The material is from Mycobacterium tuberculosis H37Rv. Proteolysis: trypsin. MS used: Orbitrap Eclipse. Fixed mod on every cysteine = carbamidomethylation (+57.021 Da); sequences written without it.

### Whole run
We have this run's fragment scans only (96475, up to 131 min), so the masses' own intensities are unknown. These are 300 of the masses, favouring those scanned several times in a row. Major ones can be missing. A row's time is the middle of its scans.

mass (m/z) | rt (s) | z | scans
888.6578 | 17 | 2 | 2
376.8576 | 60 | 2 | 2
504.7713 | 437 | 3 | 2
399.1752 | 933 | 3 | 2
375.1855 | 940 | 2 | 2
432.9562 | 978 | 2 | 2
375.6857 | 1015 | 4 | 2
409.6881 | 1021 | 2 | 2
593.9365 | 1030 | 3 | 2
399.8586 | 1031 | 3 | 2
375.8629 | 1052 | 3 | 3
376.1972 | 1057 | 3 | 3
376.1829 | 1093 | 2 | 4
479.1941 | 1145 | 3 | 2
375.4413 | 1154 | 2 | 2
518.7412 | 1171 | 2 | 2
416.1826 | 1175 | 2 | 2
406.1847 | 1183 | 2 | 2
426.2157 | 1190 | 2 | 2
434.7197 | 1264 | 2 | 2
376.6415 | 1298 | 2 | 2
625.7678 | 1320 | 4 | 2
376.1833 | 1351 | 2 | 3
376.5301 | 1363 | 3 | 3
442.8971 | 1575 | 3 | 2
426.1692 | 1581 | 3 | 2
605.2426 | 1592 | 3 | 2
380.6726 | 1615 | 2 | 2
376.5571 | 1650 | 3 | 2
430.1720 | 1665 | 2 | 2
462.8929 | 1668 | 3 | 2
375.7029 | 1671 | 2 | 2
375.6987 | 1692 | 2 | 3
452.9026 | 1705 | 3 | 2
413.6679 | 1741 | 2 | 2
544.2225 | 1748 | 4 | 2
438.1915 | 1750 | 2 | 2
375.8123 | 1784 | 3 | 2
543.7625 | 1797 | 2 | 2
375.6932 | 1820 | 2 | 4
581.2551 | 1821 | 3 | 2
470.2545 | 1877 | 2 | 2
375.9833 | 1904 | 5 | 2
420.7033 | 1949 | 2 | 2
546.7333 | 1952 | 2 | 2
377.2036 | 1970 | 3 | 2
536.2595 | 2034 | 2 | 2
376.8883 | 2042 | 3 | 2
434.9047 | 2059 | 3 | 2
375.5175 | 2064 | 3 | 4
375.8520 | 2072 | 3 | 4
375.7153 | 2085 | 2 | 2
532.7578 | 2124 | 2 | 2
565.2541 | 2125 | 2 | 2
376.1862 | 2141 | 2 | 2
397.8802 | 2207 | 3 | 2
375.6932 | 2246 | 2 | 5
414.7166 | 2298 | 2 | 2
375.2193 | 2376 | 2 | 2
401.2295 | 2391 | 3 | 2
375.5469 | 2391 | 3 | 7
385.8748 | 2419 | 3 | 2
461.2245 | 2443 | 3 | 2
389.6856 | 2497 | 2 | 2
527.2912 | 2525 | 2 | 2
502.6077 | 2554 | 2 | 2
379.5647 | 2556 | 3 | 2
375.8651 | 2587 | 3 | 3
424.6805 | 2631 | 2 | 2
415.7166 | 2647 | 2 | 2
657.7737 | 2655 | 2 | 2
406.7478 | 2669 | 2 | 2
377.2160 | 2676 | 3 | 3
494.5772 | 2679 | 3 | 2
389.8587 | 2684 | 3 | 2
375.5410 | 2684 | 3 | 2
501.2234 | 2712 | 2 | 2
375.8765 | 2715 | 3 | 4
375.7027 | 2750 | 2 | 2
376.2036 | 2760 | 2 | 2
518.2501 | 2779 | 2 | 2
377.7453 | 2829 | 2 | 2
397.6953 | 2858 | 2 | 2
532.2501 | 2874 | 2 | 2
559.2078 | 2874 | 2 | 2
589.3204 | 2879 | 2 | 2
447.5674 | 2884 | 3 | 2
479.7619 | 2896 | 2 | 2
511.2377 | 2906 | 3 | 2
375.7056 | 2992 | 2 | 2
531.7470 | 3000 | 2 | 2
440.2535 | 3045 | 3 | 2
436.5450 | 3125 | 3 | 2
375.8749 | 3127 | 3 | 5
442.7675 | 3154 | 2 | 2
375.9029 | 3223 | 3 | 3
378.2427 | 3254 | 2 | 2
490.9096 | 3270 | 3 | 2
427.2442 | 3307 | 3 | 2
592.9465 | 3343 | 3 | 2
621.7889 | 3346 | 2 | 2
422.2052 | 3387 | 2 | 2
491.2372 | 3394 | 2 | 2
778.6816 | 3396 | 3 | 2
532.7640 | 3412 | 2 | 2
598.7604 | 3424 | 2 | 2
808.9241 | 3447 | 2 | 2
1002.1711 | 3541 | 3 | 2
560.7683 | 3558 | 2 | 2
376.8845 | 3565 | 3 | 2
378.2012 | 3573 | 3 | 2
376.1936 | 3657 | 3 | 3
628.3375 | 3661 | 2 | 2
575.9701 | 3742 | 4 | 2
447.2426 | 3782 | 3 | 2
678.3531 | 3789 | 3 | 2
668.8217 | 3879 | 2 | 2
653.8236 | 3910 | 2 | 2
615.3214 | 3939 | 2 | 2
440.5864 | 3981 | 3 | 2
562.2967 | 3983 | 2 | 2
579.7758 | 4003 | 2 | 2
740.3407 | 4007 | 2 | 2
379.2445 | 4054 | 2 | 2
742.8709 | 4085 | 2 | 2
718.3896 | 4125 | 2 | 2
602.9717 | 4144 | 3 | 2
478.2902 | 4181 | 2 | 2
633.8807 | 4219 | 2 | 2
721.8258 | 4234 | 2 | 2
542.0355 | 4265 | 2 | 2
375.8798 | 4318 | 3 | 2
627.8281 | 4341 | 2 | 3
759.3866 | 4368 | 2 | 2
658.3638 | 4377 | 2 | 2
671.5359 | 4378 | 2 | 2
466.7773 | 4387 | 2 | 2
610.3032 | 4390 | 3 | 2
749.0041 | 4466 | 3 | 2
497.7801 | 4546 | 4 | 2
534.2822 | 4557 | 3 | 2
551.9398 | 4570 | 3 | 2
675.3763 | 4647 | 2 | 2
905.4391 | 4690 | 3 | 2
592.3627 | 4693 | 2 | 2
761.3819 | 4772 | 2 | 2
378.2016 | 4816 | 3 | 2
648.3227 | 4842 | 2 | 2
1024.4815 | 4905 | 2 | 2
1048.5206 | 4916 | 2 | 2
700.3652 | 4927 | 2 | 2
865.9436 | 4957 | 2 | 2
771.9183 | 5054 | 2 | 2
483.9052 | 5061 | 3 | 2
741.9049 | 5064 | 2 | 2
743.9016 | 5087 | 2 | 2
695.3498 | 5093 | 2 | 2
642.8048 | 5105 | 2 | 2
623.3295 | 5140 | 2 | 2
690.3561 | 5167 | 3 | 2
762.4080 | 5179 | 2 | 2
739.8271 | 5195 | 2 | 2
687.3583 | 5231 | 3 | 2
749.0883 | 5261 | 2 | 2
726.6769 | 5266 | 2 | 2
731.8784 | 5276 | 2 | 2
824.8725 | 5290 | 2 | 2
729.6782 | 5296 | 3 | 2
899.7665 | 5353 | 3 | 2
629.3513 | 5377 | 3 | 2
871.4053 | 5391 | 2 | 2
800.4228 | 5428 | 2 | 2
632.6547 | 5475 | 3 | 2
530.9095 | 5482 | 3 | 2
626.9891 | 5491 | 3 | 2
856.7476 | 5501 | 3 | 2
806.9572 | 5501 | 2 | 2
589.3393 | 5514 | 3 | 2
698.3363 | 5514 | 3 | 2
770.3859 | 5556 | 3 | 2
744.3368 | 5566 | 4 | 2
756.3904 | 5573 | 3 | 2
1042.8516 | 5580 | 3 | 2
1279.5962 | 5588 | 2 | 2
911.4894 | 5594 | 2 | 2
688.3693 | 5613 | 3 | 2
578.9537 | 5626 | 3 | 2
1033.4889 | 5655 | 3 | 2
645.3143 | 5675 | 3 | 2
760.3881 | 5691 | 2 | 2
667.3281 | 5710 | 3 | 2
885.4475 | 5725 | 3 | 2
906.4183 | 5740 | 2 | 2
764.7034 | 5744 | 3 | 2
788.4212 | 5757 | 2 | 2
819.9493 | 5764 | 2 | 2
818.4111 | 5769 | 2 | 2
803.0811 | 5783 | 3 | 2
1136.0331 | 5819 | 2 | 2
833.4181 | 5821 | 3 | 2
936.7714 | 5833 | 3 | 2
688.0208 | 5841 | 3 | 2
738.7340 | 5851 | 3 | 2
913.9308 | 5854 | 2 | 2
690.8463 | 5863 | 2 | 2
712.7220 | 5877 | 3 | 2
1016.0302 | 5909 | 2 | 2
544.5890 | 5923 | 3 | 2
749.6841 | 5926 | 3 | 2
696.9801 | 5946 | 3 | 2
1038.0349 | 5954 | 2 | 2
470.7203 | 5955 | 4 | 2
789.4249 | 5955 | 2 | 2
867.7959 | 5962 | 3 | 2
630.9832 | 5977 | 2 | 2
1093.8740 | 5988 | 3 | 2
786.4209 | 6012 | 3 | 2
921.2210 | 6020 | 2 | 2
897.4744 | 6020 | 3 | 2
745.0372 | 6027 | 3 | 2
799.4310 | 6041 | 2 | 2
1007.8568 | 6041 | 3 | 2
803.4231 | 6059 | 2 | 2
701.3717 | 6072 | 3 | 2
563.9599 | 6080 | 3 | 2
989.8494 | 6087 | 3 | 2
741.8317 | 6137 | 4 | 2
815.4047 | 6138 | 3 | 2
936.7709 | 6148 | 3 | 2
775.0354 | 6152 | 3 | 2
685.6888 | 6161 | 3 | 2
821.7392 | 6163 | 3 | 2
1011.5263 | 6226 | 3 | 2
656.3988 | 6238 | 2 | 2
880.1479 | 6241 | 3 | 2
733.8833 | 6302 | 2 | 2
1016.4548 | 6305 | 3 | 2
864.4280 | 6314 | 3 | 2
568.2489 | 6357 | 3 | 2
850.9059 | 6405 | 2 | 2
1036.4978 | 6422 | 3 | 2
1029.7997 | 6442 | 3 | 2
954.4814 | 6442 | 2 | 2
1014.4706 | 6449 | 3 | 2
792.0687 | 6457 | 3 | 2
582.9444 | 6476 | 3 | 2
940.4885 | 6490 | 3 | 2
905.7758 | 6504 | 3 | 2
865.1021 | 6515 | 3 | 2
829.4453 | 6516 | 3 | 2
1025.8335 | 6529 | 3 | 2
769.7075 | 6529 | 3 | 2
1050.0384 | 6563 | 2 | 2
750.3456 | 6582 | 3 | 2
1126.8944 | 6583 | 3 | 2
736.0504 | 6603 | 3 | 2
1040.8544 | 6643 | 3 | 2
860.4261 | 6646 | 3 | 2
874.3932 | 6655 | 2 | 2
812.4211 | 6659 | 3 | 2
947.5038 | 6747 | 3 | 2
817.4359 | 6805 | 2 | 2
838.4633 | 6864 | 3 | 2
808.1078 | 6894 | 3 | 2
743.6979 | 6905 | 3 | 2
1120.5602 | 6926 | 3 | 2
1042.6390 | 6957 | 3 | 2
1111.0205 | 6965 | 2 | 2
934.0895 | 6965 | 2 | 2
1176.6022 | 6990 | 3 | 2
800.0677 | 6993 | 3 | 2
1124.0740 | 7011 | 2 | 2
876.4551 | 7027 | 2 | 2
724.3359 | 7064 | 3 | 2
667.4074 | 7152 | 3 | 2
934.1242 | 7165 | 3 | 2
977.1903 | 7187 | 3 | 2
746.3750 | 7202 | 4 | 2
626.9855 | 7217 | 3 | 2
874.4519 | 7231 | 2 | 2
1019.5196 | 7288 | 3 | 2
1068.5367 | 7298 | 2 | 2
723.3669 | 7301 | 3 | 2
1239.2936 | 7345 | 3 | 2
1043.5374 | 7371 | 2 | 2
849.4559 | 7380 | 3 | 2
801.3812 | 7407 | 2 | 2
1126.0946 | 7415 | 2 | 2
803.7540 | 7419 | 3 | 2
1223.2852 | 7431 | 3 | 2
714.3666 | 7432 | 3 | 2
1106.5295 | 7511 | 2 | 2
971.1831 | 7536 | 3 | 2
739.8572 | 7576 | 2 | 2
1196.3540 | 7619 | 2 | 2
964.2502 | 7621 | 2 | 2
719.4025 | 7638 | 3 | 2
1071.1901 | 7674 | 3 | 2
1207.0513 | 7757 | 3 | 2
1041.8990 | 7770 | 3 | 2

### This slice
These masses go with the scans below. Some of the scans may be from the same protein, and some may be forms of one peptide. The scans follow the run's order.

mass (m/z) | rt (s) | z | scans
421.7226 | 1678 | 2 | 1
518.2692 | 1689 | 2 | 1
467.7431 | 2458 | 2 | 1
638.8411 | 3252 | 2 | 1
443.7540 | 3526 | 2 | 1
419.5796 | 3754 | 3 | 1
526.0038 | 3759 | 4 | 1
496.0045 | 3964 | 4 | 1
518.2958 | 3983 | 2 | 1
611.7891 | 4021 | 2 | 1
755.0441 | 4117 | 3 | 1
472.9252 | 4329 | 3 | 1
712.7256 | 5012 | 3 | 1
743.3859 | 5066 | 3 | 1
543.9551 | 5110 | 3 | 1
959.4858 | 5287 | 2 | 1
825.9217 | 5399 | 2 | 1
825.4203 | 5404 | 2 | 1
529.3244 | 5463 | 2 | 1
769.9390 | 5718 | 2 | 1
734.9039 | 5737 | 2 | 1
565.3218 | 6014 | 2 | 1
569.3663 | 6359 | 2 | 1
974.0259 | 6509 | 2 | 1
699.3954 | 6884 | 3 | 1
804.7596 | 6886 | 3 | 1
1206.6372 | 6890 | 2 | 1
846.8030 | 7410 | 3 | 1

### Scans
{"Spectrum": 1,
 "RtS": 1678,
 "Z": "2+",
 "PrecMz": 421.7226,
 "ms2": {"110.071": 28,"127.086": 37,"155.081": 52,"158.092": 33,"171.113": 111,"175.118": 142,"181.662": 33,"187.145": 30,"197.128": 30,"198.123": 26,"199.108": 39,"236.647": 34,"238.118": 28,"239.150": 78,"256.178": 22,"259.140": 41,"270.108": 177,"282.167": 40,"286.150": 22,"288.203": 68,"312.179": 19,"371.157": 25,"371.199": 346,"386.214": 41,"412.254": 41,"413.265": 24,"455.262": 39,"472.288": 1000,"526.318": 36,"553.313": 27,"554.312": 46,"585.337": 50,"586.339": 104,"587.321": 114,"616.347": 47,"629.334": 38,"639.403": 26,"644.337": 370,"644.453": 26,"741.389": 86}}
Leading candidate: TPGDPVTR
Reliability: 0.99
Source protein: Alpha-1,4-glucan:maltose-1-phosphate maltosyltransferase (glgE, P9WQ17)
Assignments: int PG-28 127.086, int PG 155.081, y1-17 158.092, a2 171.113, y1 175.118, int PV 197.128, b2 199.108, y4^2 236.647, b3-18 238.118, y2-17 259.140, int PGD 270.108, b4 371.157, y7^2 371.199, y4-17 455.262, y4 472.288, y5 587.321, y6 644.337, y7 741.389

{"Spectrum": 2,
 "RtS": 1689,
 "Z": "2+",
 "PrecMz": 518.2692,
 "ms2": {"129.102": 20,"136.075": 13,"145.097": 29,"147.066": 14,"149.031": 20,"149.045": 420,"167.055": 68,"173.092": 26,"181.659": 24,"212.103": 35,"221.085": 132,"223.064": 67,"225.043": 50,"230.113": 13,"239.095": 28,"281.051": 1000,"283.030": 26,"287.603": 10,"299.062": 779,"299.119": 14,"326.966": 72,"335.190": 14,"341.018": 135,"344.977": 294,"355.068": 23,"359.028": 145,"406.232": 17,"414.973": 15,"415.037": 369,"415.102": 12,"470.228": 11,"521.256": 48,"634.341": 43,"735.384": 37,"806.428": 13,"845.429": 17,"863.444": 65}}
Leading candidate: ATGATIDASTK
Reliability: 0.90
Source protein: Transcriptional regulator ClgR (clgR, P9WMH7)
Assignments: y1-18 129.102, a2 145.097, b2 173.092, b3-18 212.103, b3 230.113, y3 335.190, y4 406.232, y5 521.256, y6 634.341, y7 735.384, y8 806.428, y9-18 845.429, y9 863.444

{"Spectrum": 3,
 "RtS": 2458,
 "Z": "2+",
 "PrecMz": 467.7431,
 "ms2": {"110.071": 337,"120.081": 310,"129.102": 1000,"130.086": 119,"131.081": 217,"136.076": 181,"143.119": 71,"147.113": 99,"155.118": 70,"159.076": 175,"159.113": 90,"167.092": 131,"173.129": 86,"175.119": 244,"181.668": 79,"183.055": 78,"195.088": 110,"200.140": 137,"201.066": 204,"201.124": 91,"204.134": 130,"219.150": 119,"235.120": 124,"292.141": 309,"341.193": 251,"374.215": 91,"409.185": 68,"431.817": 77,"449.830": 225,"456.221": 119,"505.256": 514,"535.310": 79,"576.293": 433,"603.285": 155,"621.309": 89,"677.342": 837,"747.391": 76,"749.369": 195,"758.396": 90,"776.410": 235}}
Leading candidate: SAVTAGLCR
Reliability: 0.95
Source protein: Cobyric acid synthase (cobQ, P9WP95)
Assignments: a2 131.081, b2 159.076, y1 175.119, y4 505.256, y5 576.293, y6 677.342, y7-18 758.396, y7 776.410

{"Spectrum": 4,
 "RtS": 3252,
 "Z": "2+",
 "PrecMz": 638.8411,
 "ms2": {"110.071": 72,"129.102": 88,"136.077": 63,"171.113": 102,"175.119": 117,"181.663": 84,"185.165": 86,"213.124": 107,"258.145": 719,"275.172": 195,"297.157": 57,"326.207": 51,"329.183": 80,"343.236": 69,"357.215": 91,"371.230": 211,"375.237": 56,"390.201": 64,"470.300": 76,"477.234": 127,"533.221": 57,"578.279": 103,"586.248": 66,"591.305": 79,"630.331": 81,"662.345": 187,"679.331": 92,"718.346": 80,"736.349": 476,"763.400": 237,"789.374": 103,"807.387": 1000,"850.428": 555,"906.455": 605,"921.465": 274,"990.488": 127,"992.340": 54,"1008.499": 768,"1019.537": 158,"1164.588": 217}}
Leading candidate: SGLLVAGTTSDAGK
Reliability: 0.99
Source protein: Cobyric acid synthase (cobQ, P9WP95)
Assignments: y1-18 129.102, b3 258.145, y3 275.172, int VAGT 329.183, a4 343.236, b4 371.230, y4 390.201, b5 470.300, y5 477.234, y6 578.279, precursor-17^2 630.331, y7 679.331, y8-18 718.346, y8 736.349, y9-18 789.374, y9 807.387, y10 906.455, y11 1019.537
Looks chimeric with: IGVSASTASESIR (2+), giving b2 171.113, y1 175.119, b4 357.215, y3 375.237, y6 662.345, y7 763.400, y8 850.428, y9 921.465, y10 1008.499, y12 1164.588

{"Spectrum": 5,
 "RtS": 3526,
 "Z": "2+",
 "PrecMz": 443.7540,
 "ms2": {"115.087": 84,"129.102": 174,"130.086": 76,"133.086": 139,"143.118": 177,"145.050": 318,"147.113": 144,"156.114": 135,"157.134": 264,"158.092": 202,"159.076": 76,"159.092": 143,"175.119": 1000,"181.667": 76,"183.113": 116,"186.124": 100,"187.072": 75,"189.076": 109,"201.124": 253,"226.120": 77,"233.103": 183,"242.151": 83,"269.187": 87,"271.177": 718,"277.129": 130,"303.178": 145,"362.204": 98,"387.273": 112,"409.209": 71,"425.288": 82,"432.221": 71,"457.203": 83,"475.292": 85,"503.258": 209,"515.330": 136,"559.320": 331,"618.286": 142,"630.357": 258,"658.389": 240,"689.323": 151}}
Leading candidate: EVVGDVLR
Reliability: 0.99
Source protein: Transcriptional regulator ClgR (clgR, P9WMH7)
Assignments: y1-17 158.092, y1 175.119, a2 201.124, y2-17 271.177, y3 387.273, y5 559.320, y6 658.389
Looks chimeric with: NVQDAIADAEQR (3+), giving y2 303.178, y3 432.221, b4 457.203, y4 503.258, y5 618.286, y6 689.323

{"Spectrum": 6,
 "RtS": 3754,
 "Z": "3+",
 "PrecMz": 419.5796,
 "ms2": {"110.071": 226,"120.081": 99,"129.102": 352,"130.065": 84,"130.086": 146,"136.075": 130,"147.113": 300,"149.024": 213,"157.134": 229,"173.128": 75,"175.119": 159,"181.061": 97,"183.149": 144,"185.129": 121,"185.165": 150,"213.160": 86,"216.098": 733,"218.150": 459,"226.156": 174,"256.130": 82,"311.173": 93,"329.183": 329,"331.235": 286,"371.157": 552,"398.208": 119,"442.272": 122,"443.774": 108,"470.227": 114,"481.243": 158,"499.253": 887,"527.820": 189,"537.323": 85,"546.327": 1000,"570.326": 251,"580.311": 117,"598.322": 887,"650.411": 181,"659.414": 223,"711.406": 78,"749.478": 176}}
Leading candidate: KPSADVLSQIAK
Reliability: 0.99
Source protein: Uncharacterized HTH-type transcriptional regulator Rv0474 (Rv0474, P9WMH9)
Assignments: y1-18 129.102, y1-17 130.086, y1 147.113, int IA-28 157.134, int IA 185.129, int VL-28 185.165, int VL 213.160, int SQ 216.098, y2 218.150, b2 226.156, int PSA 256.130, int LSQ-18 311.173, int LSQ 329.183, y3 331.235, int PSAD 371.157, y4-17 442.272, int PSADV 470.227, b5-18 481.243, b5 499.253, y5 546.327, a6 570.326, b6-18 580.311, b6 598.322, y6 659.414, b7 711.406

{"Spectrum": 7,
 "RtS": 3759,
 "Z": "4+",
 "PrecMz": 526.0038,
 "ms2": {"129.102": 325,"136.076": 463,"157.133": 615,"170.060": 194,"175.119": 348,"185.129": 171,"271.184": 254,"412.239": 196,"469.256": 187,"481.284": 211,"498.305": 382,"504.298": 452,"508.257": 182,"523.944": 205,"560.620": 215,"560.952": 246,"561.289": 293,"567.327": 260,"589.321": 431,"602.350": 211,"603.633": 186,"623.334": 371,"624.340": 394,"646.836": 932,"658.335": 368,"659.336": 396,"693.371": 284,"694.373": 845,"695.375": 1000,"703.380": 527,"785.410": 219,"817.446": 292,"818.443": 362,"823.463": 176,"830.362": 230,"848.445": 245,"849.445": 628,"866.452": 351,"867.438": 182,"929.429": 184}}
Leading candidate: EGSEEYLDSEKYELRPR via the M+1 peak
Reliability: 0.90
Source protein: Alpha-1,4-glucan:maltose-1-phosphate maltosyltransferase (glgE, P9WQ17)
Assignments: imm(Y) 136.076, y1 175.119, y4^2 271.184, y11^3 469.256, y7^2 481.284, y9^2 589.321, y10^2 646.836, y11-18^2 694.373, y11^2 703.380, y13^2 849.445

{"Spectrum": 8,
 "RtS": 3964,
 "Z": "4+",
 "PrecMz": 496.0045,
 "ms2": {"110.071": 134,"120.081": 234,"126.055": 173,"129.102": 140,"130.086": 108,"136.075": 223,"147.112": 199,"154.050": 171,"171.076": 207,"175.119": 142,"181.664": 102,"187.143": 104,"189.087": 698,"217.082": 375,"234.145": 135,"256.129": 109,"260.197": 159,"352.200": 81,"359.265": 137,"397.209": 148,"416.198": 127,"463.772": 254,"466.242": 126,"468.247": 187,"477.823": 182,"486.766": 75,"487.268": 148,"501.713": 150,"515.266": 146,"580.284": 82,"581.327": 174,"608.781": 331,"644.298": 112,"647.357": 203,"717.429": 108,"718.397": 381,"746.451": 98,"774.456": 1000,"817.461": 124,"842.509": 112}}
Leading candidate: TIHFHHVDNDALLAYSK
Reliability: 0.99
Source protein: Alpha-1,4-glucan:maltose-1-phosphate maltosyltransferase (glgE, P9WQ17)
Assignments: imm(H) 110.071, imm(F) 120.081, y1-18 129.102, y1-17 130.086, imm(Y) 136.075, y1 147.112, a2 187.143, y2 234.145, b3 352.200, y3 397.209, y4 468.247, y5 581.327, b10^2 608.781, b11^2 644.298

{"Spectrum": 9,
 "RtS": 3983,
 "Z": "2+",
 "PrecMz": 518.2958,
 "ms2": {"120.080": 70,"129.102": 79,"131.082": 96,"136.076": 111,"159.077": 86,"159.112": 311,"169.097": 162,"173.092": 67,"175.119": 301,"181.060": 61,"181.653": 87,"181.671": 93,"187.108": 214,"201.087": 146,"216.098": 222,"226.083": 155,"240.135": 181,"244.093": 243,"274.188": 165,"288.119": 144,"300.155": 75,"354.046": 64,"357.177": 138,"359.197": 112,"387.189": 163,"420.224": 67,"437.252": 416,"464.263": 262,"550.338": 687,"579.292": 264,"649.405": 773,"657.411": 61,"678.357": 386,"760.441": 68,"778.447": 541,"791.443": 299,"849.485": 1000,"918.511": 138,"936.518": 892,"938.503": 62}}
Leading candidate: VSAEVLYVR
Reliability: 0.99
Source protein: Uncharacterized HTH-type transcriptional regulator Rv0474 (Rv0474, P9WMH9)
Assignments: int SA-28 131.082, imm(Y) 136.076, int SA 159.077, a2 159.112, b2-18 169.097, int AE-28 173.092, y1 175.119, b2 187.108, int AE 201.087, b3-18 240.135, y2 274.188, int SAE 288.119, int AEV 300.155, b4 387.189, y3-17 420.224, y3 437.252, y4 550.338, y5 649.405, y6-18 760.441, y6 778.447, y7 849.485, y8-18 918.511, y8 936.518
Looks chimeric with: NEIVDAAFR (2+), giving b2 244.093, b3 357.177, y4 464.263, y5 579.292, y6 678.357, y7 791.443

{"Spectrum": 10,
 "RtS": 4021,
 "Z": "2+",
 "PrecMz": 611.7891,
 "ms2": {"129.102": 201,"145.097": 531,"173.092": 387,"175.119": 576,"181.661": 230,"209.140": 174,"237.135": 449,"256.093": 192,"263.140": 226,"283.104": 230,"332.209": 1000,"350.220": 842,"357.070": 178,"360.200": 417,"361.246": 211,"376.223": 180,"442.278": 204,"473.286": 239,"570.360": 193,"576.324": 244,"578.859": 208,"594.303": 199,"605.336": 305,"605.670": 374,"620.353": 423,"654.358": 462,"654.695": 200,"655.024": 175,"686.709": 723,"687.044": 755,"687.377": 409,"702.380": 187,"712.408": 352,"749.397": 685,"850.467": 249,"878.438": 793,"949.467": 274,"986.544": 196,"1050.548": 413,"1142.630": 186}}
Leading candidate: GDTAEEFLGGAR
Reliability: 0.99
Source protein: Cobyric acid synthase (cobQ, P9WP95)
Assignments: y1 175.119, b3-18 256.093, y4 360.200, y5 473.286, y6 620.353, y7 749.397, y8 878.438

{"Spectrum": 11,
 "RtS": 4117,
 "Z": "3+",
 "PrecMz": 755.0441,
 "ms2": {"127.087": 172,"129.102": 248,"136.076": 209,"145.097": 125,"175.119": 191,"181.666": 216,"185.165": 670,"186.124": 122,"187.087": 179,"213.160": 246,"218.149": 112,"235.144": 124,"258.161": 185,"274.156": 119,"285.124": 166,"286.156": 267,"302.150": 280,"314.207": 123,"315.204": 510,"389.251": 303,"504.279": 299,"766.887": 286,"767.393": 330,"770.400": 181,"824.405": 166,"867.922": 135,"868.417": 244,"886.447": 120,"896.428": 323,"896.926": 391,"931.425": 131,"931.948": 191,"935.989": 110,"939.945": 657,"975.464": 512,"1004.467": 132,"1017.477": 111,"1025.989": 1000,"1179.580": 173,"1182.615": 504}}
Leading candidate: LVTASGSDQQSLSDRVDDITR
Reliability: 0.99
Source protein: Probable polyketide synthase Pks7 (pks7, P94996)
Assignments: y1 175.119, a2 185.165, y3-18^2 186.124, b2 213.160, b3 314.207, y3 389.251, y4 504.279, y13^2 766.887, y13^2 M+1 767.393, y14^2 824.405, y15^2 867.922, y15^2 M+1 868.417, y16^2 896.428, y16^2 M+1 896.926, y17-17^2 931.425, y17^2 939.945, y18^2 975.464, y19-17^2 1017.477, y19^2 1025.989

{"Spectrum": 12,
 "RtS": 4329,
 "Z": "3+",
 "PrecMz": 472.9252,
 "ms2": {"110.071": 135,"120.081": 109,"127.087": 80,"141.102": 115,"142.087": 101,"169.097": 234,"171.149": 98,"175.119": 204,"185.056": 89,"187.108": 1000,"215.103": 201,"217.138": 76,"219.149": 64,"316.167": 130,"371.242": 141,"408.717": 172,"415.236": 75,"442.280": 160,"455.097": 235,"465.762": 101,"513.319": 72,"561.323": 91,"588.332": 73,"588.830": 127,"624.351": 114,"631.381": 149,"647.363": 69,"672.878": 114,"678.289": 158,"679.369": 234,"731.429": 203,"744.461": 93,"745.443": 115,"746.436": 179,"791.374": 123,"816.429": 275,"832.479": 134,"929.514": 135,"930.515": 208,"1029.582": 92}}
Leading candidate: FRGDSDLLAPGLR
Reliability: 0.90
Source protein: Cobyric acid synthase (cobQ, P9WP95)
Assignments: imm(F) 120.081, y1 175.119, y4 442.280, y5 513.319, b6 678.289, b7 791.374
Looks chimeric with: DVVDDPAFVLHGNHPVR (4+), giving b2 215.103, y3 371.242, y6 679.369, y7 816.429, y8 929.514

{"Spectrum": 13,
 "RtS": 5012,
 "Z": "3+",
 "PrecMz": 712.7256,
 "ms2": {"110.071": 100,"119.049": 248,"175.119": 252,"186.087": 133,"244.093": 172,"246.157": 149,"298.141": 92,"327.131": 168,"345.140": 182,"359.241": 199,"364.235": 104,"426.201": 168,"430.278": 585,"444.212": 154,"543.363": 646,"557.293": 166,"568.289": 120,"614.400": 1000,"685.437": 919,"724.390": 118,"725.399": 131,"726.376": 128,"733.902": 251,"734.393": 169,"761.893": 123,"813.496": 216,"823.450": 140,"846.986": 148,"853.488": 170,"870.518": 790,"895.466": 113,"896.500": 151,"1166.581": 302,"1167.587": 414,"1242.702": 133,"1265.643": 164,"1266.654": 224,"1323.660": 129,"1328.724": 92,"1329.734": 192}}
Leading candidate: AGDTVLIHSGTGGVGQAAIAIAR via the M+1 peak
Reliability: 0.90
Source protein: Phthioceranic/hydroxyphthioceranic acid synthase (pks2, P9WQE9)
Assignments: imm(H) 110.071, y1 175.119, int GQ 186.087, b3 244.093, y2 246.157, b4-18 327.131, b4 345.140, y3 359.241, int LIH 364.235, b5-18 426.201, y4 430.278, b5 444.212, y5 543.363, b6 557.293, y6 614.400, y7 685.437, y16-18^2 724.390, y8 813.496, y9-17 853.488, y9 870.518, b13 1166.581, b13 M+1 1167.587, b14 1265.643, b14 M+1 1266.654, y15 1328.724, y15 M+1 1329.734

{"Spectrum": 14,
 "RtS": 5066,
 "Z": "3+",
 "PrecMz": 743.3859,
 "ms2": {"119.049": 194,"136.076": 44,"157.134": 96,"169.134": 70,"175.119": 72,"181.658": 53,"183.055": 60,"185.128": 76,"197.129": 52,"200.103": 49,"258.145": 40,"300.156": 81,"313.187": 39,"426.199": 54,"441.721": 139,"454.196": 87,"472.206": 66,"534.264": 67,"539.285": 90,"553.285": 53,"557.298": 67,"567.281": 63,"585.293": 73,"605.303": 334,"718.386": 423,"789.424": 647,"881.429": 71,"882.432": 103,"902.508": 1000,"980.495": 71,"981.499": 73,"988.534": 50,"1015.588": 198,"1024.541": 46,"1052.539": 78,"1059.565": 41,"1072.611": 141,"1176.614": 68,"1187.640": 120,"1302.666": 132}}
Leading candidate: PGRVEIDDVAPVVSCGVYPAK
Reliability: 0.85
Source protein: Alpha-1,4-glucan:maltose-1-phosphate maltosyltransferase (glgE, P9WQ17)
Assignments: imm(Y) 136.076, b8^2 441.721, b5 539.285, y8 881.429, b8 882.432, y9 980.495, b9 981.499, a10 1024.541, b10 1052.539, y11 1176.614

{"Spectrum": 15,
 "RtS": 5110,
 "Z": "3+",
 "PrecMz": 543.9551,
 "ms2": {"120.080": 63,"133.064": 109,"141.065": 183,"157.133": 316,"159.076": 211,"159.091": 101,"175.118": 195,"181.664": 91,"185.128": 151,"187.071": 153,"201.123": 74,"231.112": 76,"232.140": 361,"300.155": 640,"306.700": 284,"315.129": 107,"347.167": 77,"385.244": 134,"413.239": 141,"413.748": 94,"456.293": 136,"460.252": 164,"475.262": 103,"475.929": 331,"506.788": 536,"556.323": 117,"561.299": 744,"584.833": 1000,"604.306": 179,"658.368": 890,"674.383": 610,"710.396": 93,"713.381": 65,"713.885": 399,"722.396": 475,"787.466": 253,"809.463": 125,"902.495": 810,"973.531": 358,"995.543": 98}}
Leading candidate: GEQFGVWVDRPLAR
Reliability: 0.99
Source protein: Alpha-1,4-glucan:maltose-1-phosphate maltosyltransferase (glgE, P9WQ17)
Assignments: imm(F) 120.080, int LA-28 157.133, a2 159.076, imm(W) 159.091, y1 175.118, int LA 185.128, b2 187.071, y5^2 306.700, b3 315.129, y7^2 413.748, y4 456.293, y8^2 506.788, y9^2 556.323, y10^2 584.833, y11^2 658.368, y6-17 710.396, y12-17^2 713.885, y12^2 722.396, y7-17 809.463, y8-17 995.543

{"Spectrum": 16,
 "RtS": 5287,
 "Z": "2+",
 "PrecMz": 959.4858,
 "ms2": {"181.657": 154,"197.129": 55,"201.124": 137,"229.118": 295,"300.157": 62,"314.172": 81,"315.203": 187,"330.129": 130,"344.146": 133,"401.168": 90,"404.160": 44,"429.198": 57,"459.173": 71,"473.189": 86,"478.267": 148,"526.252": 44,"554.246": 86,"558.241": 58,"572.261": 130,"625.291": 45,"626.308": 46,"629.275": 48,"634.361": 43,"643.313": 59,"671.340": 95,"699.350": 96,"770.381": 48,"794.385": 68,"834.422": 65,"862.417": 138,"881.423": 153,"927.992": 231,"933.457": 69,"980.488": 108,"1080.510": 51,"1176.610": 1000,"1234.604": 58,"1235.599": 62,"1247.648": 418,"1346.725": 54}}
Against scan 14, this peptide measures about 310.18 Da lighter. Shared peaks include that scan's y8, y9 and y11. Shifted by that mass: scan 14's b8 to 572.261 (b5 here).
Leading candidate: VEIDDVAPVVSCGVYPAK
Reliability: 0.98
Source protein: Alpha-1,4-glucan:maltose-1-phosphate maltosyltransferase (glgE, P9WQ17)
Assignments: int PV 197.129, a2 201.124, b2 229.118, y3 315.203, int DDV 330.129, int IDD 344.146, int DDVA 401.168, int VSCG 404.160, int EIDD 473.189, y4 478.267, b5-18 554.246, b5 572.261, y6 634.361, y7 794.385, y8 881.423, y9 980.488, y11 1176.610, y12 1247.648, y13 1346.725

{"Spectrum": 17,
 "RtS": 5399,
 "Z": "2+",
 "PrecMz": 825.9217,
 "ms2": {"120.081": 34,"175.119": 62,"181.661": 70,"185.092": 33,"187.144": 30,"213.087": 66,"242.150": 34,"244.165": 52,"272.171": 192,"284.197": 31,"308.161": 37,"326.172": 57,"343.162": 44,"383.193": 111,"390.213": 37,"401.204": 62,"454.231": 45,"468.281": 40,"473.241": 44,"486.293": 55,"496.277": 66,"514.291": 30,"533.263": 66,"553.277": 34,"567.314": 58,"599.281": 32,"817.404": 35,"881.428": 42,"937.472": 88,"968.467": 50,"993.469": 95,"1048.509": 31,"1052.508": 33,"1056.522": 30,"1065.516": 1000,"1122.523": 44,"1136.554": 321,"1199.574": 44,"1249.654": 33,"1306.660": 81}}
Leading candidate: ETLGLAPSGSCFLAAR via the M+1 peak
Reliability: 0.90
Source protein: Cobyric acid synthase (cobQ, P9WP95)
Assignments: imm(F) 120.081, y1 175.119, int PS 185.092, b2-18 213.087, int GLA 242.150, int LGL 284.197, b3-18 326.172, b4-18 383.193, b4 401.204, a5 486.293, b5-18 496.277, b5 514.291, y10^2 533.263, b6-18 567.314, y8 881.428, y9 968.467, y10 1065.516, y11 1136.554, y12 1249.654, y13 1306.660

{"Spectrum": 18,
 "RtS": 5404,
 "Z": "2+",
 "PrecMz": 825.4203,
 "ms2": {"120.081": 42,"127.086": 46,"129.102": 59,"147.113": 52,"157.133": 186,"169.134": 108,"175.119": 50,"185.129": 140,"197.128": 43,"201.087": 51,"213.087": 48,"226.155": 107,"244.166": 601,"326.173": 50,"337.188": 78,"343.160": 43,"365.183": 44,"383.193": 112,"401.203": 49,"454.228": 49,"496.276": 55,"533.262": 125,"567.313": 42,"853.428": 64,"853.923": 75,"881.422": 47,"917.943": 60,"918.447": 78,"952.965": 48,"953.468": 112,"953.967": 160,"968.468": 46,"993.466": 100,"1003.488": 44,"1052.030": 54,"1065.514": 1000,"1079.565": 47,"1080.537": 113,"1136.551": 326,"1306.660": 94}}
Leading candidate: ETLGLAPSGSCFLAAR
Reliability: 0.90
Source protein: Cobyric acid synthase (cobQ, P9WP95)
Assignments: imm(F) 120.081, int LA-28 157.133, y1 175.119, int LA 185.129, b2-18 213.087, b3-18 326.173, b4-18 383.193, b4 401.203, b5-18 496.276, y10^2 533.262, b6-18 567.313, y8 881.422, y9 968.468, y10 1065.514, y11 1136.551, y13 1306.660

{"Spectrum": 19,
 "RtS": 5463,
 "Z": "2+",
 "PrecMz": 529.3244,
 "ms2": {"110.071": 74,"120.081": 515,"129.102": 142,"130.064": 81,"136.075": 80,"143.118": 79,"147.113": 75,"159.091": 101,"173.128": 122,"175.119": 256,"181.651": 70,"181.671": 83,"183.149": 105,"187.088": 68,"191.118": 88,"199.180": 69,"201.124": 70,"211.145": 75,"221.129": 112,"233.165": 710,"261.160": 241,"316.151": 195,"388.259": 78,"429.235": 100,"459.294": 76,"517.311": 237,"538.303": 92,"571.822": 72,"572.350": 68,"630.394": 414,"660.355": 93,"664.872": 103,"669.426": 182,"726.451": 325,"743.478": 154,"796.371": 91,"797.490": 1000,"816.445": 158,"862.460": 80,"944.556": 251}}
Leading candidate: IFAGPLAGALK
Reliability: 0.99
Source protein: Uncharacterized membrane protein Rv2637 (Rv2637, P9WP07)
Assignments: imm(F) 120.081, y1-18 129.102, y1 147.113, int PL-28 183.149, int PL 211.145, a2 233.165, b2 261.160, y4 388.259, y5 459.294, y7 669.426, y8 726.451, y9 797.490, y10 944.556

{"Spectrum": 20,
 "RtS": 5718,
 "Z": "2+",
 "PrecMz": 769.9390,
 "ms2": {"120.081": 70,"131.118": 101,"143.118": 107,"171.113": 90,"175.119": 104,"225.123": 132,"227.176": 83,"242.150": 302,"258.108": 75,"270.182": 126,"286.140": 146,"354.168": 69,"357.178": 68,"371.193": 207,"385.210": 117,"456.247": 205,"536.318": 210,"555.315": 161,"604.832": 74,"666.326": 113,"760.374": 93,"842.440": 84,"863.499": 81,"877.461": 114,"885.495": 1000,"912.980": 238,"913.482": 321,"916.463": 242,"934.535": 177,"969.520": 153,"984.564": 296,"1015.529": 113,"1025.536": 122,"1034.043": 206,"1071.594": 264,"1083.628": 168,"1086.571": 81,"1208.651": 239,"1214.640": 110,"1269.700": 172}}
Leading candidate: AVVGEVVPVSAAVWR
Reliability: 0.90
Source protein: Alpha-1,4-glucan:maltose-1-phosphate maltosyltransferase (glgE, P9WQ17)
Assignments: a2 143.118, b2 171.113, y1 175.119, b3 270.182, int VGE 286.140, int VVGE 385.210, b5 456.247, b6 555.315, y8 885.495, y9 984.564, y10 1083.628, y12 1269.700
Looks chimeric with: LQEIAANNFVHHALVDYVVR (3+), giving b2 242.150, b3 371.193, y4 536.318, y7 863.499, y8 934.535, y9 1071.594, y10 1208.651

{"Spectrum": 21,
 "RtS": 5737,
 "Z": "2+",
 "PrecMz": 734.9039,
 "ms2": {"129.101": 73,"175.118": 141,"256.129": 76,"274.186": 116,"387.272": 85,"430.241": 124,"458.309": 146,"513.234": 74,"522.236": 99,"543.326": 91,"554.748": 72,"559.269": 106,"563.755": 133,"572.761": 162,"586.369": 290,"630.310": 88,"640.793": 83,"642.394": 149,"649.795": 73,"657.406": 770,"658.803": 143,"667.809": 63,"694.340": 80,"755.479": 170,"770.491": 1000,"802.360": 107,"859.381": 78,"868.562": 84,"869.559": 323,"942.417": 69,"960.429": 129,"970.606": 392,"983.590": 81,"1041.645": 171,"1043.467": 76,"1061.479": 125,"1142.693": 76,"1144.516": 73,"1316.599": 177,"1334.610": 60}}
Leading candidate: ALDDADLIVLPGTR
Reliability: 0.90
Source protein: Cobyric acid synthase (cobQ, P9WP95)
Assignments: y1 175.118, y4 430.241, y5 543.326, y6 642.394, y7 755.479, y8 868.562, y9 983.590
Looks chimeric with: KTDDVAGDGTTTATVLAQALVR (3+), giving y2 274.186, y3 387.272, y4 458.309, b5 559.269, y5 586.369, b6 630.310, y6 657.406, y7 770.491, b8 802.360, b9 859.381, y8 869.559, b10 960.429, y9 970.606, y10 1041.645, b11 1061.479, y11 1142.693, b14 1334.610

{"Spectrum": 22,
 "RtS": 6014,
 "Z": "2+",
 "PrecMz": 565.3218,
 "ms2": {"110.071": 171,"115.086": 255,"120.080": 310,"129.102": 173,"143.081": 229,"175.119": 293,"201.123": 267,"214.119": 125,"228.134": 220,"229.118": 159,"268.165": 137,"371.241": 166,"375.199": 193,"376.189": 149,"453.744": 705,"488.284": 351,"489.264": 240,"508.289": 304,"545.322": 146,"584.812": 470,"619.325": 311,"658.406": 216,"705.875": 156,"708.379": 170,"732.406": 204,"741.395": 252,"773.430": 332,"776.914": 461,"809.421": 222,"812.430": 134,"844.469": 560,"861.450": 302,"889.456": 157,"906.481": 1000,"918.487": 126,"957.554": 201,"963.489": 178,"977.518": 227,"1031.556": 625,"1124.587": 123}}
Leading candidate: ATIADLAWLR
Reliability: 0.99
Source protein: Cobyric acid synthase (cobQ, P9WP95)
Assignments: y1 175.119, b3-18 268.165, y4 545.322, y5 658.406, y6 773.430, y7 844.469, y8 957.554
Looks chimeric with: AAAAIEHGIELMLAER (3+), giving b2 143.081, b3 214.119, y3 375.199, y4 488.284, y5 619.325, y6 732.406, y7 861.450, b10 963.489, y9 1031.556

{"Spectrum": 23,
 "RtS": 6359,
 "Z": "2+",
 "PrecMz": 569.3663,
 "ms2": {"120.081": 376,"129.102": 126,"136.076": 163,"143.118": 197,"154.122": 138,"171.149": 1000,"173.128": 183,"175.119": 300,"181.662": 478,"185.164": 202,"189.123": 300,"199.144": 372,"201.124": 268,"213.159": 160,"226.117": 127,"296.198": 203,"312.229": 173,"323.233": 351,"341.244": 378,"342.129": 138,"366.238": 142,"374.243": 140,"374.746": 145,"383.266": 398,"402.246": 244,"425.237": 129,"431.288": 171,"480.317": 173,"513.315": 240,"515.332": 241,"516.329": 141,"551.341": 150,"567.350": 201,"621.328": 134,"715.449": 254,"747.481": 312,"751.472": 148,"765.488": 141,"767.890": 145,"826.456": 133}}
Leading candidate: VVIAPVVSLAVA
Reliability: 0.99
Source protein: Transcriptional regulator ClgR (clgR, P9WMH7)
Assignments: a2 171.149, y2 189.123, b2 199.144, int PVV 296.198, b3 312.229, b4 383.266, b5 480.317, int PVVSLA 567.350, b8-18 747.481, b8 765.488

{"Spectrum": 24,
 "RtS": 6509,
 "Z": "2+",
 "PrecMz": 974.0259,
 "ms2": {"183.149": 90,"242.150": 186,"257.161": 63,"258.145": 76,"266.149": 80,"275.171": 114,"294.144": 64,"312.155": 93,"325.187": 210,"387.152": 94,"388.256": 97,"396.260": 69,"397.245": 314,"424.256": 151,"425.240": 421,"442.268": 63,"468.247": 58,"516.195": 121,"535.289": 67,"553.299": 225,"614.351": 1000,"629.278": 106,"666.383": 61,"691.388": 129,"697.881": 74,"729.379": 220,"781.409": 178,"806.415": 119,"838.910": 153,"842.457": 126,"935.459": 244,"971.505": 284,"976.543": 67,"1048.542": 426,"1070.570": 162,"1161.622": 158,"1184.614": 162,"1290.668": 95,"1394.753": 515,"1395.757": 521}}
Leading candidate: none found
Several fragments fit a peptide of similar m/z: ASLPSSDEIIEDFNAIAR (2+), giving y6 691.388, y7 806.415, y8 935.459, y9 1048.542, y10 1161.622, y11 1290.668

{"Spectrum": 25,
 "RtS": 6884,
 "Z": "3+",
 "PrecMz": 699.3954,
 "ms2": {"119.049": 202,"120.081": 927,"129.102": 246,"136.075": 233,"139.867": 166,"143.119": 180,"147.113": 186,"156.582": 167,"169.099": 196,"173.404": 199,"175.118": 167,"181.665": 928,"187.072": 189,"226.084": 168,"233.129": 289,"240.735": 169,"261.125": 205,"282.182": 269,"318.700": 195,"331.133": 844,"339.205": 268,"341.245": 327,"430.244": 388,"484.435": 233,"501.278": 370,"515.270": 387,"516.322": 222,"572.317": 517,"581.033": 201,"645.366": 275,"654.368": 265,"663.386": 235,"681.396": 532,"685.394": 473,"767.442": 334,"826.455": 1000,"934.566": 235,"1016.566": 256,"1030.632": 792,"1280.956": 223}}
Leading candidate: AALAGAGAALPALFSQLAAGPTR via the M+1 peak
Reliability: 0.90
Source protein: Probable polyketide synthase Pks7 (pks7, P94996)
Assignments: imm(F) 120.081, y1 175.118, int ALP 282.182, y4 430.244, y5 501.278, y10-18^2 515.270, y6 572.317, b9 654.368, y7 685.394, b10 767.442

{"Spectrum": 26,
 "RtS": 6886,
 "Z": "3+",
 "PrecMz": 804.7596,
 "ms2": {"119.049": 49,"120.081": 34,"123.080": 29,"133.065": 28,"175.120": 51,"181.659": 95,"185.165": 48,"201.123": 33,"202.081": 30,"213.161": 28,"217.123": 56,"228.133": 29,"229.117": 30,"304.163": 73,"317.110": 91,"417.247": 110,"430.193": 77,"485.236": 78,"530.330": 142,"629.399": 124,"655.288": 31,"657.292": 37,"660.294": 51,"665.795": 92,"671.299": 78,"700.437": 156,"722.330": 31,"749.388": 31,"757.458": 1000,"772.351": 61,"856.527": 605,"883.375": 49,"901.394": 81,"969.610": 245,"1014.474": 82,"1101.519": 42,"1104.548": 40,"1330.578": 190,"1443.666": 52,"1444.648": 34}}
Leading candidate: LDAGQGETELSNDLLVGAVLLER
Reliability: 0.99
Source protein: Alpha-1,4-glucan:maltose-1-phosphate maltosyltransferase (glgE, P9WQ17)
Assignments: y1 175.120, int LV-28 185.165, a2 201.123, int SN 202.081, int LV 213.161, int VGA 228.133, b2 229.117, y2 304.163, int SND 317.110, y3 417.247, int LSND 430.193, b5 485.236, y4 530.330, y5 629.399, b7 671.299, y6 700.437, y7 757.458, b8 772.351, y8 856.527, b9-18 883.375, b9 901.394, y9 969.610, b10 1014.474, b11 1101.519, b13 1330.578, b14 1443.666

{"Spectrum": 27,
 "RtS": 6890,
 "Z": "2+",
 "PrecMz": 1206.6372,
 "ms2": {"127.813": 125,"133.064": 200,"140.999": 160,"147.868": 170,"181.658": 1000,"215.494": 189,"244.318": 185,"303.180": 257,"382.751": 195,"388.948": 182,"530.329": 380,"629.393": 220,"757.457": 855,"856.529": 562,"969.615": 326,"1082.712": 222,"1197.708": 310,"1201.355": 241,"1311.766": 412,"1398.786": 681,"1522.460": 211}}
Same neutral mass as scan 26, in a different charge state and at about the same time. The peaks in common include that scan's y4, y5, y7, y8 and y9.
Leading candidate: LDAGQGETELSNDLLVGAVLLER
Reliability: 0.90
Source protein: Alpha-1,4-glucan:maltose-1-phosphate maltosyltransferase (glgE, P9WQ17)
Assignments: y4 530.329, y5 629.393, y7 757.457, y8 856.529, y9 969.615, y10 1082.712, y11 1197.708, y12 1311.766, y13 1398.786

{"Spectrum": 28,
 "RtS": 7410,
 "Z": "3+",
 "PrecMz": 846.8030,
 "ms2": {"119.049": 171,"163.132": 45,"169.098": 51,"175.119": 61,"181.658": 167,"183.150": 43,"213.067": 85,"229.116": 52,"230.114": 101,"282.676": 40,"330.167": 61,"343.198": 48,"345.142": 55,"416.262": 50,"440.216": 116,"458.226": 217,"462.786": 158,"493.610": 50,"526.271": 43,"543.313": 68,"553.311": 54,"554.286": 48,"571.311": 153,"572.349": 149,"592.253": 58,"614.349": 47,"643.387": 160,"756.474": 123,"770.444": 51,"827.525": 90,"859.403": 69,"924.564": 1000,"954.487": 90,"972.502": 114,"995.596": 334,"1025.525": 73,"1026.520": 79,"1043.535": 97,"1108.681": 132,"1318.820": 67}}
Leading candidate: unidentified

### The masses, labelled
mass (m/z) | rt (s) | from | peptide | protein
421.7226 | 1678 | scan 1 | TPGDPVTR | glgE
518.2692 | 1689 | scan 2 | ATGATIDASTK | clgR
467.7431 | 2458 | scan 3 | SAVTAGLCR | cobQ
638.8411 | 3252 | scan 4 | SGLLVAGTTSDAGK | cobQ
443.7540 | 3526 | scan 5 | EVVGDVLR | clgR
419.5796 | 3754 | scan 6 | KPSADVLSQIAK | Rv0474
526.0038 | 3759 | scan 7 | EGSEEYLDSEKYELRPR via the M+1 peak | glgE
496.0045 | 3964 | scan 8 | TIHFHHVDNDALLAYSK | glgE
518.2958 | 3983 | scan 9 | VSAEVLYVR | Rv0474
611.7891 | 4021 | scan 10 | GDTAEEFLGGAR | cobQ
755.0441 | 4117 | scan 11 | LVTASGSDQQSLSDRVDDITR | pks7
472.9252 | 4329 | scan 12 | FRGDSDLLAPGLR | cobQ
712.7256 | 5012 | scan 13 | AGDTVLIHSGTGGVGQAAIAIAR via the M+1 peak | pks2
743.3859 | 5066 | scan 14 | PGRVEIDDVAPVVSCGVYPAK | glgE
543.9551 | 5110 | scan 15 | GEQFGVWVDRPLAR | glgE
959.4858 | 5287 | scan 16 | VEIDDVAPVVSCGVYPAK | glgE
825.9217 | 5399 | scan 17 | ETLGLAPSGSCFLAAR via the M+1 peak | cobQ
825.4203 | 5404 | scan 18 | ETLGLAPSGSCFLAAR | cobQ
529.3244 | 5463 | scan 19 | IFAGPLAGALK | Rv2637
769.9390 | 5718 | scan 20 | AVVGEVVPVSAAVWR | glgE
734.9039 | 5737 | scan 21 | ALDDADLIVLPGTR | cobQ
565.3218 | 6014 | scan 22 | ATIADLAWLR | cobQ
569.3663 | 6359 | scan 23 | VVIAPVVSLAVA | clgR
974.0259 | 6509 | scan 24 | unknown | -
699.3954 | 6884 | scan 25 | AALAGAGAALPALFSQLAAGPTR via the M+1 peak | pks7
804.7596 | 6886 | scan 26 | LDAGQGETELSNDLLVGAVLLER | glgE
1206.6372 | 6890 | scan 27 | LDAGQGETELSNDLLVGAVLLER | glgE
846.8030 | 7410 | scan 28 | unknown | -

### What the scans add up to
- Scans 1, 7, 8, 14, 15, 16, 20, 26 and 27: 8 peptides of Alpha-1,4-glucan:maltose-1-phosphate maltosyltransferase (glgE, P9WQ17). These scans cover residues 15-50, 141-163, 185-192, 217-230, 547-563 and 597-613 of its 701 residues.
- Scans 2, 5 and 23: 3 peptides of Transcriptional regulator ClgR (clgR, P9WMH7). These scans cover residues 7-14 and 90-112 of its 112 residues.
- Scans 3, 4, 10, 12, 17, 18, 21 and 22: 7 peptides of Cobyric acid synthase (cobQ, P9WP95). These scans cover residues 2-24, 201-213, 289-312, 403-414 and 439-454 of its 494 residues.
- Scans 6 and 9: 2 peptides of Uncharacterized HTH-type transcriptional regulator Rv0474 (Rv0474, P9WMH9). These scans cover residues 60-71 and 75-83 of its 140 residues.
- Scans 11 and 25: 2 peptides of Probable polyketide synthase Pks7 (pks7, P94996). These scans cover residues 1925-1947 and 2051-2071 of its 2126 residues.